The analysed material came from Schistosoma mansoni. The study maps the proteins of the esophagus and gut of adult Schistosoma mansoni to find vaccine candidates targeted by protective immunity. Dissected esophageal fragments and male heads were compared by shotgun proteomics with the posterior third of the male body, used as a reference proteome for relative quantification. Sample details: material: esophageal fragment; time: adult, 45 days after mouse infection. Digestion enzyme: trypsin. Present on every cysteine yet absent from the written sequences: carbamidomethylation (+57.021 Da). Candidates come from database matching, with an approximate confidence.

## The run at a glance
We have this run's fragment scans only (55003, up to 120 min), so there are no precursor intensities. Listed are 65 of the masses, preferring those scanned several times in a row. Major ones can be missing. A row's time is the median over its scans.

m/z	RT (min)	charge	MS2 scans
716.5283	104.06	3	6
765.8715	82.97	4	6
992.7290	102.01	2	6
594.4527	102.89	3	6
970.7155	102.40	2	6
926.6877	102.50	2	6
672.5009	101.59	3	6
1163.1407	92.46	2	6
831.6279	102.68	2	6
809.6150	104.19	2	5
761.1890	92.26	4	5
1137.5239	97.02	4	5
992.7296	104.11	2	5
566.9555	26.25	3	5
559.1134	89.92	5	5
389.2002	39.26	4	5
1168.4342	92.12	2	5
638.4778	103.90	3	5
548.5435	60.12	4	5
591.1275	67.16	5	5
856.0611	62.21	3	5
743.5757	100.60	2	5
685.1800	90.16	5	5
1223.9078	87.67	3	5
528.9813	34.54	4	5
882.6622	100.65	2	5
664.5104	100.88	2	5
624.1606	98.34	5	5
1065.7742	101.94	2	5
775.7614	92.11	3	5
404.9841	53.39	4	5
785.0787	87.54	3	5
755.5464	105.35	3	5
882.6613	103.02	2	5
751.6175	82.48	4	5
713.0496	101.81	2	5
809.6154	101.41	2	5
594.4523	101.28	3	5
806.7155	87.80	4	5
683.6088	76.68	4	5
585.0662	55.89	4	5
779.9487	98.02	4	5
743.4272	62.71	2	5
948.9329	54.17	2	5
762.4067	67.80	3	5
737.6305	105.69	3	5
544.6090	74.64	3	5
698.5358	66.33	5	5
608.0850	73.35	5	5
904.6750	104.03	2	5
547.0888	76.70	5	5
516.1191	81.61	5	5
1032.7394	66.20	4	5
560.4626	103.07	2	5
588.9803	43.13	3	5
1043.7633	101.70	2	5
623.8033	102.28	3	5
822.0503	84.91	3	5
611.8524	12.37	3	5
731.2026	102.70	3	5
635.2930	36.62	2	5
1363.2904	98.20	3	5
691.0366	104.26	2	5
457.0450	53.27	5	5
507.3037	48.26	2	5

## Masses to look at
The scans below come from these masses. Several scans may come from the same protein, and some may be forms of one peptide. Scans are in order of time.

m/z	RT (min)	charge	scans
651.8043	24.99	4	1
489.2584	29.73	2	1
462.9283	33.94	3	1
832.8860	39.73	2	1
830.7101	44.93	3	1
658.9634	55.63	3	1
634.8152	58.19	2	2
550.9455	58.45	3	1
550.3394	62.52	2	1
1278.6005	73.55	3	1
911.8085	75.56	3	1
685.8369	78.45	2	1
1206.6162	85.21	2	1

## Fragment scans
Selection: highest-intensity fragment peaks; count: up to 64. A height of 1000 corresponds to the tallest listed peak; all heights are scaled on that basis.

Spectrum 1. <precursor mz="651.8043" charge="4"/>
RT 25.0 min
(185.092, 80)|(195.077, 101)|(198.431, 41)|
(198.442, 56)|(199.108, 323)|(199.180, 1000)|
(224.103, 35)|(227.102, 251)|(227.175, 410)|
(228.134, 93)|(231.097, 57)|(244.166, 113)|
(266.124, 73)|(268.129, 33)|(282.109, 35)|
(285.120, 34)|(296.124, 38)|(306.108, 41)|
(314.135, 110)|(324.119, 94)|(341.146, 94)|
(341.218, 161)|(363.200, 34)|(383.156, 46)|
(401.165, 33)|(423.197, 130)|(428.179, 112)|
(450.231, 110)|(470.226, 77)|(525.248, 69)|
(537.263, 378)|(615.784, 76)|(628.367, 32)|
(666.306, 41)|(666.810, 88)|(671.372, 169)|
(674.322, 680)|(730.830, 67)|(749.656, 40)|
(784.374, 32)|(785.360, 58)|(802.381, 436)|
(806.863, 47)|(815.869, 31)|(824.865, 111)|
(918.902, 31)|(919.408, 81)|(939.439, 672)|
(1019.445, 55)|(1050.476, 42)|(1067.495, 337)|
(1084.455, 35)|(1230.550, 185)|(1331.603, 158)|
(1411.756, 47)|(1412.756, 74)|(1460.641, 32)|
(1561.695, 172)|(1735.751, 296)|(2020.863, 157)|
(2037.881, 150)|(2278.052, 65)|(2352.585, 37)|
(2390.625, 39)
First choice: IINPESNTSSTETYQHQHSSTSR (prob. 99%)
Ions assigned:
199.108 int. PE-CO
199.180 a2
227.102 int. PE
227.175 b2
228.134 int. IN
231.097 int. TE
266.124 int. QH
268.129 y7(3+)
296.124 int. PES-H2O
314.135 int. PES
341.146 int. NPE
341.218 b3
363.200 y3
428.179 int. NPES
450.231 y4
470.226 y8(2+)
525.248 y9-H2O(2+)
537.263 y5
615.784 y10(2+)
666.306 y11(2+)
674.322 y6
730.830 y12(2+)
784.374 y7-H2O
785.360 y7-NH3
802.381 y7
815.869 y14-H2O(2+)
824.865 y14(2+)
918.902 y16(2+)
939.439 y8
1019.445 y18(2+)
1050.476 y9-NH3
1067.495 y9
1230.550 y10
1331.603 y11
1460.641 y12
1561.695 y13
1735.751 y15
2020.863 y18-NH3
2037.881 y18

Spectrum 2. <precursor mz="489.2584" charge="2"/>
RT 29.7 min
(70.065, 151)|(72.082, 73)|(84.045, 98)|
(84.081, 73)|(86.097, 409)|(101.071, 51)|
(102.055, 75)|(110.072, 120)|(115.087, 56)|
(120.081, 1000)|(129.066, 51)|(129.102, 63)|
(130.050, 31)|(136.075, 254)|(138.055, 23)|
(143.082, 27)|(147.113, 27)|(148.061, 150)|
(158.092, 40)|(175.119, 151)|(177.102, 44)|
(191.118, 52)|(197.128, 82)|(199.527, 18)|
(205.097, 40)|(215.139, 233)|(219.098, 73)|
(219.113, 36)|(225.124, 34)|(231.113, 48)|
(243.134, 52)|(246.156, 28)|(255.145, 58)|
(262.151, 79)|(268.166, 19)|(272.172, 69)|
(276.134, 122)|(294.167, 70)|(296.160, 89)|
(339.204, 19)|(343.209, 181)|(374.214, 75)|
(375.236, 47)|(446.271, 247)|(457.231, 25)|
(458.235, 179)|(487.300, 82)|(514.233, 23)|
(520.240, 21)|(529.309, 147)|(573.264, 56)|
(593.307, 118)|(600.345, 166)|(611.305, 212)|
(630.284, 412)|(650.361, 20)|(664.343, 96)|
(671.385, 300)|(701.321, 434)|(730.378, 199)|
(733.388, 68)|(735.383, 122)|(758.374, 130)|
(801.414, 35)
First choice: ELAAM[+15.9949]AISR (prob. 99%)
Ions assigned:
84.045 imm E-H2O
86.097 imm L/I
102.055 a1
158.092 y1-NH3
175.119 y1
215.139 a2
225.124 b2-H2O
243.134 b2
262.151 y2
296.160 b3-H2O
375.236 y3
446.271 y4
514.233 b5-H2O
529.309 y5-CH4SO
593.307 y5
600.345 y6-CH4SO
664.343 y6
671.385 y7-CH4SO
735.383 y7

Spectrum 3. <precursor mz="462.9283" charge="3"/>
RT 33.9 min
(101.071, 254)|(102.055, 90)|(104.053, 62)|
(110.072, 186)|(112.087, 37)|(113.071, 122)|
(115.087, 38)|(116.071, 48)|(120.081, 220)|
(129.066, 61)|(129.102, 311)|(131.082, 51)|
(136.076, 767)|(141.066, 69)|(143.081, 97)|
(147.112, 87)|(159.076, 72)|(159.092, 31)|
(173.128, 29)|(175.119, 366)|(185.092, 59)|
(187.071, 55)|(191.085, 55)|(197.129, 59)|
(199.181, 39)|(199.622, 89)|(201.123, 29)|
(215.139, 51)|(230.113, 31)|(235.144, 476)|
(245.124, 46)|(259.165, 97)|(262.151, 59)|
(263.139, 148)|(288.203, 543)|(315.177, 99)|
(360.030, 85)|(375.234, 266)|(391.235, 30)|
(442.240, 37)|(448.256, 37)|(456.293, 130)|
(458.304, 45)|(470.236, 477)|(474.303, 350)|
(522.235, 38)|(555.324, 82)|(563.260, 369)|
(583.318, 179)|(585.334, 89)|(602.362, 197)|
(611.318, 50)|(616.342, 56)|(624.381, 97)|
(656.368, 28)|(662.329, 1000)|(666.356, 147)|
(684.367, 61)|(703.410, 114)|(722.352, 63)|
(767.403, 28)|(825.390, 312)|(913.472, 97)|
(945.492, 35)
First choice: RPSEITTQVLSR (prob. 99%)
Ions assigned:
101.071 imm Q
102.055 imm E
112.087 imm R-NH3
175.119 y1
245.124 y2-NH3
262.151 y2
375.234 y3
442.240 a4
456.293 y4-H2O
470.236 b4
474.303 y4
555.324 a5
583.318 b5
585.334 y5-NH3
602.362 y5
656.368 a6
666.356 b6-H2O
684.367 b6
703.410 y6
767.403 b7-H2O
913.472 b8

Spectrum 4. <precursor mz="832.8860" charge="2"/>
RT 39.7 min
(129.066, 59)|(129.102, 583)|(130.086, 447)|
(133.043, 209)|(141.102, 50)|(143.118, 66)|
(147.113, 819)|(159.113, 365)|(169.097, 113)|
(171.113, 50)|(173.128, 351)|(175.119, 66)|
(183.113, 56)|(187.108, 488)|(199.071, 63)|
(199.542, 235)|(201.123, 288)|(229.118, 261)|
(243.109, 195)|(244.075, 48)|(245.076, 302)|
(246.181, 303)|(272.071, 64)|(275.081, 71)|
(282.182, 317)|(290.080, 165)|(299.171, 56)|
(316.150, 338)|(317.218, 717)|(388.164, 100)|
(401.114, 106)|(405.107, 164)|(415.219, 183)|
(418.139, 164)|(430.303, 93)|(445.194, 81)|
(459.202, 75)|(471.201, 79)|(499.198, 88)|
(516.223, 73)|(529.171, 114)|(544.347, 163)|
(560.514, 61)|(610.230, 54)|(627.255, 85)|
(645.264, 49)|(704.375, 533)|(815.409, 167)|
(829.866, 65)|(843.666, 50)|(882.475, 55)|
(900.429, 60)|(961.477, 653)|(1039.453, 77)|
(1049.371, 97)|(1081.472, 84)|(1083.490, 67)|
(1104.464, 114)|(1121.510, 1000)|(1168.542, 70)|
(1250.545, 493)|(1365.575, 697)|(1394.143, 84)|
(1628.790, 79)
First choice: VSLDECEQCNIAVK (prob. 99%)
Ions assigned:
129.102 y1-H2O
130.086 y1-NH3
133.043 imm C(cam)
143.118 int. AV-CO
147.113 y1
159.113 a2
169.097 b2-H2O
171.113 int. AV
173.128 int. SL-CO
183.113 int. SL-H2O
187.108 b2
201.123 int. SL
229.118 int. LD
245.076 int. DE
246.181 y2
272.071 int. EC-H2O
275.081 int. CN
282.182 b3-H2O
290.080 int. EC
299.171 int. NIA
316.150 int. SLD
317.218 y3
388.164 int. CNI
405.107 int. DEC
415.219 b4
418.139 int. CEQ
430.303 y4
445.194 int. SLDE
459.202 int. CNIA
516.223 int. QCNI
544.347 y5
704.375 y6
815.409 y7-NH3
961.477 y8
1121.510 y9
1250.545 y10
1365.575 y11

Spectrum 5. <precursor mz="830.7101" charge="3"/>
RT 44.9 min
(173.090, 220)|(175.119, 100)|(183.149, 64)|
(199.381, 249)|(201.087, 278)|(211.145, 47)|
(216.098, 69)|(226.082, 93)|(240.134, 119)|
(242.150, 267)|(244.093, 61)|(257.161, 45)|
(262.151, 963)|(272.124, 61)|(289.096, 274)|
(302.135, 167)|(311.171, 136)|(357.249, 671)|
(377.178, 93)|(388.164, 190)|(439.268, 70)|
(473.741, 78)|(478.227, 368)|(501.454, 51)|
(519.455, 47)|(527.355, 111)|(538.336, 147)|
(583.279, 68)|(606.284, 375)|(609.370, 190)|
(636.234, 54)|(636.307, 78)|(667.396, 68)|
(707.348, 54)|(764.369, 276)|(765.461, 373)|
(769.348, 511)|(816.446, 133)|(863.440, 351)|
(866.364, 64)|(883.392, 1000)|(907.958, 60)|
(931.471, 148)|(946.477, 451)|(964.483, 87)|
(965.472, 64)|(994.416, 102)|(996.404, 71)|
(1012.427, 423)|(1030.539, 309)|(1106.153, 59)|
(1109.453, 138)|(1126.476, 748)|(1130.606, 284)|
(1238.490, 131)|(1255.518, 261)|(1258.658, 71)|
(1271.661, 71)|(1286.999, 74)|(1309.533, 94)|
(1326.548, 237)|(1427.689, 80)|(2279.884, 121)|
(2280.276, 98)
First choice: KQS[+79.9663]IVAGVTAEAENENYQTDSR (prob. 98%)
Ions assigned:
173.090 int. TA
175.119 y1
201.087 int. AE
216.098 int. EN-CO
226.082 int. EN-H2O
240.134 b2-NH3
244.093 int. EN
257.161 b2
262.151 y2
272.124 int. AEA
302.135 int. TAE
377.178 y3
439.268 b4-H3PO4
473.741 b9-H2O(2+)
478.227 y4
538.336 b5-H3PO4
606.284 y5
609.370 b6-H3PO4
636.307 b5
707.348 b6
764.369 b7
765.461 b8-H3PO4
769.348 y6
863.440 b8
866.364 y7-NH3
883.392 y7
946.477 b9-H2O
964.483 b9
994.416 y8-H2O
1012.427 y8
1109.453 y9-NH3
1126.476 y9
1238.490 y10-NH3
1255.518 y10
1309.533 y11-NH3
1326.548 y11

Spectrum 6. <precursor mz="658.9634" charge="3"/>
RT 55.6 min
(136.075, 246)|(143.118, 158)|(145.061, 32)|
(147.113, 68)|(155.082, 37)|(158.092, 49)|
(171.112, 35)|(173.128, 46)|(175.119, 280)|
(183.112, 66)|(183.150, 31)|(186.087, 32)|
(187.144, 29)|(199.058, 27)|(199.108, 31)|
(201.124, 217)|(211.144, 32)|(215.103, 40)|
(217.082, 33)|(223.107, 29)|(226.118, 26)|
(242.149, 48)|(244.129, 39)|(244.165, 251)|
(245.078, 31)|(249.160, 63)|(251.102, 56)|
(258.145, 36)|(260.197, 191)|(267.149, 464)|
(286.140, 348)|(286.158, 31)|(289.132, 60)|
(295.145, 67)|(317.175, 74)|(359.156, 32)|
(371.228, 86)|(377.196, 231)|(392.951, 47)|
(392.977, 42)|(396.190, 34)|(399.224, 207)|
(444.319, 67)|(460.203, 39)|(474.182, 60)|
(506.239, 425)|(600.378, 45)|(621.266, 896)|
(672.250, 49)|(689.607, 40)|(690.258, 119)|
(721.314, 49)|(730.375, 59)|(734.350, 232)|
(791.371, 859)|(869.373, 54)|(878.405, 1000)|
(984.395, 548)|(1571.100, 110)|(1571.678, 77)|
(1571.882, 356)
First choice: FFTDKDDDISGLDEAMR (prob. 99%)
Ions assigned:
143.118 int. GL-CO
145.061 int. SG
158.092 y1-NH3
171.112 int. GL
173.128 int. IS-CO
175.119 y1
183.112 int. IS-H2O
201.124 int. IS
217.082 int. TD
244.129 int. DK
245.078 int. DE
258.145 int. ISG
267.149 a2
286.140 int. GLD
289.132 y2-NH3
295.145 b2
359.156 int. DKD
371.228 int. ISGL
377.196 y3
396.190 b3
460.203 int. TDKD
474.182 int. DKDD
506.239 y4
621.266 y5
734.350 y6
791.371 y7
869.373 b7
878.405 y8
984.395 b8

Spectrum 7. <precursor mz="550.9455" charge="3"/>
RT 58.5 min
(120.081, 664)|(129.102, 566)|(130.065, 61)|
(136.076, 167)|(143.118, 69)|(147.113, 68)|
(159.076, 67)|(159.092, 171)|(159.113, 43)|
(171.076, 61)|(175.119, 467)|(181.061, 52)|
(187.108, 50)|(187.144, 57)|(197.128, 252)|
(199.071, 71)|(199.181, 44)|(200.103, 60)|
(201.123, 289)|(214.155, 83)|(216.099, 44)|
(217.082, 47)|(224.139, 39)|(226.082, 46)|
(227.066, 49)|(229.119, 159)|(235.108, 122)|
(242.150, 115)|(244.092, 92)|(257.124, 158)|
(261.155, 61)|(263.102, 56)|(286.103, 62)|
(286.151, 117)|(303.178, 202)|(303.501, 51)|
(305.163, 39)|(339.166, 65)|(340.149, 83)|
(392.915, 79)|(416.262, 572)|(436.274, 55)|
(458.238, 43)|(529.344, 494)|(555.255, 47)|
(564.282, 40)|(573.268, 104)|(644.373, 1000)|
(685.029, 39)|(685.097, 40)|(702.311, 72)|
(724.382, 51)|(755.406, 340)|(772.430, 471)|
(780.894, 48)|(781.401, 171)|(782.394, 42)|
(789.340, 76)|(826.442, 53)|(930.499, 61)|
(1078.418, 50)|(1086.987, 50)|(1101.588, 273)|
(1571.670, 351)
First choice: QIDFSESAQDILQR with an M+1 precursor (prob. 99%)
Ions assigned:
120.081 imm F
159.076 int. SA
175.119 y1
199.071 int. SE-H2O
200.103 int. AQ
201.123 int. ID-CO
214.155 a2
216.099 int. QD-CO
217.082 int. SE
224.139 b2-H2O
229.119 int. ID
235.108 int. FS
242.150 b2
244.092 int. QD
263.102 int. DF
286.151 y2-NH3
303.178 y2
339.166 b3-H2O
340.149 b3-NH3
416.262 y3
529.344 y4
573.268 b5-H2O
644.373 y5
702.311 b6-H2O
755.406 y6-NH3
772.430 y6
789.340 b7-H2O
826.442 y7-NH3
930.499 y8

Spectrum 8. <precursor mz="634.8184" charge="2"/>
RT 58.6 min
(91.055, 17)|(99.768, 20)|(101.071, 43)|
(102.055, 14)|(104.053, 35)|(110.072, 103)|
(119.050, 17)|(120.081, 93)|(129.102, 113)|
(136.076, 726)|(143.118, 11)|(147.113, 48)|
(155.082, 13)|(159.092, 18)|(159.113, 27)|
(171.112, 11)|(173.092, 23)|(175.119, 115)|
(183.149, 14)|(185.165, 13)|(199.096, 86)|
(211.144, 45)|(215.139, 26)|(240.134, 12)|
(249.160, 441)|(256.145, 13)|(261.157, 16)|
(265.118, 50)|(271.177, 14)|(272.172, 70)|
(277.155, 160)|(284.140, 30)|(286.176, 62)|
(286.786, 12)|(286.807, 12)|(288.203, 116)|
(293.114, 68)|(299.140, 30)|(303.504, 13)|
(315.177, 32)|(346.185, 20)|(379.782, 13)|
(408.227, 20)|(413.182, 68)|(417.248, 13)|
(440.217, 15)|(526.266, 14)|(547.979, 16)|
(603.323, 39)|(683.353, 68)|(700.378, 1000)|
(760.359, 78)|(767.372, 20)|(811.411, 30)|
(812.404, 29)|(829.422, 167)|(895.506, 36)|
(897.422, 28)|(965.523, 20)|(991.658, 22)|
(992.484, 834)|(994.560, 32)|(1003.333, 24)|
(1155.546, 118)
First choice: LYYEPWELR (prob. 99%)
Ions assigned:
102.055 imm E
136.076 imm Y
159.092 imm W
175.119 y1
249.160 a2
256.145 int. PW-CO
265.118 int. YE-CO
271.177 y2-NH3
277.155 b2
284.140 int. PW
288.203 y2
293.114 int. YE
413.182 int. EPW
417.248 y3
440.217 b3
526.266 int. PWEL
603.323 y4
683.353 y5-NH3
700.378 y5
811.411 y6-H2O
829.422 y6
992.484 y7
1155.546 y8

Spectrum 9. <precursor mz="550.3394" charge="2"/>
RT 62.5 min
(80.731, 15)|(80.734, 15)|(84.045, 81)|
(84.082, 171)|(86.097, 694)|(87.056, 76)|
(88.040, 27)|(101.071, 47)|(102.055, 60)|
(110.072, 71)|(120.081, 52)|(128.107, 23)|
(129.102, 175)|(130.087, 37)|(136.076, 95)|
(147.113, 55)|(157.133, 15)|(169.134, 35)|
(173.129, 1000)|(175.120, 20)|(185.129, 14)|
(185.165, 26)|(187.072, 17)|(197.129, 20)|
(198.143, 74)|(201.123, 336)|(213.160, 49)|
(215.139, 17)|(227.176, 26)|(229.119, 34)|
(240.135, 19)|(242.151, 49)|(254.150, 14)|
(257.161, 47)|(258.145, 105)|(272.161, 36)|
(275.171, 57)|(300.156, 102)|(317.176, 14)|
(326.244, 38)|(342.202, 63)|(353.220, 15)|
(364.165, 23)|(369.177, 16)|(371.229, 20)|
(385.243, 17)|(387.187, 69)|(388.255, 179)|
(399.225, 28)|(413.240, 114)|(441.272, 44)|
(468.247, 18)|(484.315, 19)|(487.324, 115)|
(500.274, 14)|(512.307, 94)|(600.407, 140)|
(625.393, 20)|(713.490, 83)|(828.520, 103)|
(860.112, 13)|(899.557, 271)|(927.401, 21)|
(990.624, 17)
First choice: SLADILVLQK (prob. 99%)
Ions assigned:
84.045 imm Q-NH3
84.082 imm K-NH3
86.097 imm L/I
88.040 imm D
101.071 imm Q
129.102 y1-H2O
130.087 y1-NH3
147.113 y1
157.133 int. LA-CO
173.129 a2
185.129 int. LA
185.165 int. LV-CO
187.072 int. AD
201.123 b2
213.160 int. LV
227.176 int. IL
229.119 int. DI
242.151 int. LQ
254.150 b3-H2O
257.161 y2-H2O
258.145 y2-NH3
272.161 b3
275.171 y2
300.156 int. LAD
326.244 int. ILV
342.202 int. DIL
369.177 b4-H2O
371.229 y3-NH3
387.187 b4
388.255 y3
413.240 int. LADI
441.272 y8-H2O(2+)
487.324 y4
500.274 b5
600.407 y5
713.490 y6
828.520 y7
899.557 y8

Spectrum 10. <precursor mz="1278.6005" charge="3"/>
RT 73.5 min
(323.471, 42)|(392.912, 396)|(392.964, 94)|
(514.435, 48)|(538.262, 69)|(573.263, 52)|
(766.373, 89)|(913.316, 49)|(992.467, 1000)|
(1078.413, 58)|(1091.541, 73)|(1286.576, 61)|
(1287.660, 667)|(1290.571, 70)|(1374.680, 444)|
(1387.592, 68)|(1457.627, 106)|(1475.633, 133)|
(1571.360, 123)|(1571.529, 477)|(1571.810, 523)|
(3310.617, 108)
First choice: ADSLTGDENHFTVSPGDSMLTGGGISPVVPELDSFER (prob. 60%)
Ions assigned:
538.262 y4
766.373 y6
992.467 y8
1091.541 y9
1287.660 y11
1374.680 y12
1457.627 b14-NH3

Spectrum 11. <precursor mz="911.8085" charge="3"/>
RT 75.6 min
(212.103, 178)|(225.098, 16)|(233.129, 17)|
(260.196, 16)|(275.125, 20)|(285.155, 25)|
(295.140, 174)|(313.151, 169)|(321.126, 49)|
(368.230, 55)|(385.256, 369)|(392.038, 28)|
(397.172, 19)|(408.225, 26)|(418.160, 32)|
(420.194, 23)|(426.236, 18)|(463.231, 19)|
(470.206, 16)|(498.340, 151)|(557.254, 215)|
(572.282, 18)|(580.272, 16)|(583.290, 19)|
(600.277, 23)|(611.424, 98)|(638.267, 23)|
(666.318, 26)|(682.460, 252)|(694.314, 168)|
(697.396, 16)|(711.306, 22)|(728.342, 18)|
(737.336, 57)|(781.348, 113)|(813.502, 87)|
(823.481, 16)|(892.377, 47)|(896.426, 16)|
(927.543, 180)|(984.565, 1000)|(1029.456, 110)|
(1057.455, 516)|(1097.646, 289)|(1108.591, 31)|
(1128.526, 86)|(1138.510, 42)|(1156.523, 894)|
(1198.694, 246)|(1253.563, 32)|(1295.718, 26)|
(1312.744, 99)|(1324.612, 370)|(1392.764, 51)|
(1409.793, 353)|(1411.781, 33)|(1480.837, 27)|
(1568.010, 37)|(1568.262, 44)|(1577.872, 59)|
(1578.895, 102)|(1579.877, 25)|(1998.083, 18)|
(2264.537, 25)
First choice: [+42.0106]-MFVHHSEFVPAPNTIGNMALLPLR (prob. 99%)
Ions assigned:
212.103 int. PN
225.098 int. HS
275.125 int. HH
285.155 int. IGN
295.140 int. PNT-H2O
313.151 int. PNT
321.126 b2
368.230 y3-NH3
385.256 y3
420.194 b3
426.236 int. PNTI
498.340 y4
557.254 b4
611.424 y5
666.318 a5
682.460 y6
694.314 b5
781.348 b6
813.502 y7
892.377 b7-H2O
927.543 y8
984.565 y9
1029.456 a8
1057.455 b8
1097.646 y10
1128.526 a9
1138.510 b9-H2O
1156.523 b9
1198.694 y11
1295.718 y12-NH3
1312.744 y12
1324.612 b11
1392.764 y13-NH3
1409.793 y13
1480.837 y14
1577.872 y15

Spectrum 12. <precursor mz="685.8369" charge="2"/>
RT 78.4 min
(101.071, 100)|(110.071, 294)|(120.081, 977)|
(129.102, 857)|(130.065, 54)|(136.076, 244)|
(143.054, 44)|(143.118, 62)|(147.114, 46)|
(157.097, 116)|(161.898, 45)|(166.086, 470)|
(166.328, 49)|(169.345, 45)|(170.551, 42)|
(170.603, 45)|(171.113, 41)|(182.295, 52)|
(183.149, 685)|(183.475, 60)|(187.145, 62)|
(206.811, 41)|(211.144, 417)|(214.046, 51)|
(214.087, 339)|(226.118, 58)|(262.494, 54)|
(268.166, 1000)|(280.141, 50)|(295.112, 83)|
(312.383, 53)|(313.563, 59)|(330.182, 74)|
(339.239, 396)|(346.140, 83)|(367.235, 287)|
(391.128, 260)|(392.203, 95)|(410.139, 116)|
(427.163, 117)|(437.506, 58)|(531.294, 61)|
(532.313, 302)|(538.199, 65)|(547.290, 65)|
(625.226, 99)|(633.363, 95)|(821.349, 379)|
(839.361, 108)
First choice: FM[+15.9949]DQSLTPLGVF (prob. 99%)
Ions assigned:
101.071 imm Q
120.081 imm F
166.086 y1
268.166 int. PLG
295.112 b2
346.140 b3-CH4SO
367.235 int. PLGV
391.128 int. M[+15.9949]DQ
410.139 b3
532.313 y5
538.199 b4
625.226 b5
633.363 y6
821.349 b7-H2O
839.361 b7

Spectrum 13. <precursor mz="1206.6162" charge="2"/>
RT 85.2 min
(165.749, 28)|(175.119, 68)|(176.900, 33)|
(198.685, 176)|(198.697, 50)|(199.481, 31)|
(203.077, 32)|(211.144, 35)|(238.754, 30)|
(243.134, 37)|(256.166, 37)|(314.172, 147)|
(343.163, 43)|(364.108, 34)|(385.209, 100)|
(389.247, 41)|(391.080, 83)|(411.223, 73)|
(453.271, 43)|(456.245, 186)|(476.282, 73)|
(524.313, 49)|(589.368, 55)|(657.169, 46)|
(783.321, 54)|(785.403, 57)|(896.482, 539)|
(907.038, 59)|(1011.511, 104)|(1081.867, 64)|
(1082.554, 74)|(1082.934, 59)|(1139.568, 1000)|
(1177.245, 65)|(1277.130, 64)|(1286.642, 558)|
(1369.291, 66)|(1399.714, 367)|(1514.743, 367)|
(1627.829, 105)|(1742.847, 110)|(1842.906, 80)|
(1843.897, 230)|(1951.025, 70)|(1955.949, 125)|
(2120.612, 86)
First choice: AALEALTDLDLFGADGSYLSTIR (prob. 99%)
Ions assigned:
175.119 y1
243.134 int. LE
256.166 b3
314.172 int. ALE
385.209 b4
389.247 y3
456.245 b5
476.282 y4
589.368 y5
785.403 b8
896.482 y8
1011.511 y9
1082.554 y10
1139.568 y11
1286.642 y12
1399.714 y13
1514.743 y14
1627.829 y15
1742.847 y16
1843.897 y17

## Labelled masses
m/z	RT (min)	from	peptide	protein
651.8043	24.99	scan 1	IINPESNTSSTETYQHQHSSTSR	Phosphorylase b kinase regulatory subunit (A0A3Q0KPK2)
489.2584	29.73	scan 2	ELAAM[+15.9949]AISR	Actin-related protein 2/3 complex subunit 3 (G4VSI1)
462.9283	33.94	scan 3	RPSEITTQVLSR	Phosphorylase b kinase regulatory subunit (A0A3Q0KPK2)
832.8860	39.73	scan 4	VSLDECEQCNIAVK	Phosphorylase b kinase regulatory subunit (A0A3Q0KPK2)
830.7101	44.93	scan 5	KQS[+79.9663]IVAGVTAEAENENYQTDSR	Phosphorylase b kinase regulatory subunit (A0A3Q0KPK2)
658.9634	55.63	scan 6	FFTDKDDDISGLDEAMR	SMP-LTD domain-containing protein (A0A5K4FBR7)
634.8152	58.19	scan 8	LYYEPWELR	Phosphorylase b kinase regulatory subunit (A0A3Q0KPK2)
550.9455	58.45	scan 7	QIDFSESAQDILQR with an M+1 precursor	Phosphorylase b kinase regulatory subunit (A0A3Q0KPK2)
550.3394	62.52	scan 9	SLADILVLQK	Phosphorylase b kinase regulatory subunit (A0A3Q0KPK2)
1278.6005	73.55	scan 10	ADSLTGDENHFTVSPGDSMLTGGGISPVVPELDSFER (uncertain)	Phosphorylase b kinase regulatory subunit (A0A3Q0KPK2), if the peptide is right
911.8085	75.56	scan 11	[+42.0106]-MFVHHSEFVPAPNTIGNMALLPLR	Actin-related protein 2/3 complex subunit 3 (G4VSI1)
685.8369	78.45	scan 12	FM[+15.9949]DQSLTPLGVF	Actin-related protein 2/3 complex subunit 3 (G4VSI1)
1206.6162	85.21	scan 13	AALEALTDLDLFGADGSYLSTIR	Phosphorylase b kinase regulatory subunit (A0A3Q0KPK2)

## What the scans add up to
- Scans 1, 3, 4, 5, 7, 8, 9 and 13: 8 peptides of Phosphorylase b kinase regulatory subunit (A0A3Q0KPK2). These scans cover residues 202-238, 306-314, 374-385, 639-652, 788-810, 966-975 and 1149-1170 of its 1380 residues. Scan 10 may belong here too.
- Scans 2, 11 and 12: 3 peptides of Actin-related protein 2/3 complex subunit 3 (G4VSI1). These scans cover residues 1-24, 94-102 and 170-181 of its 181 residues.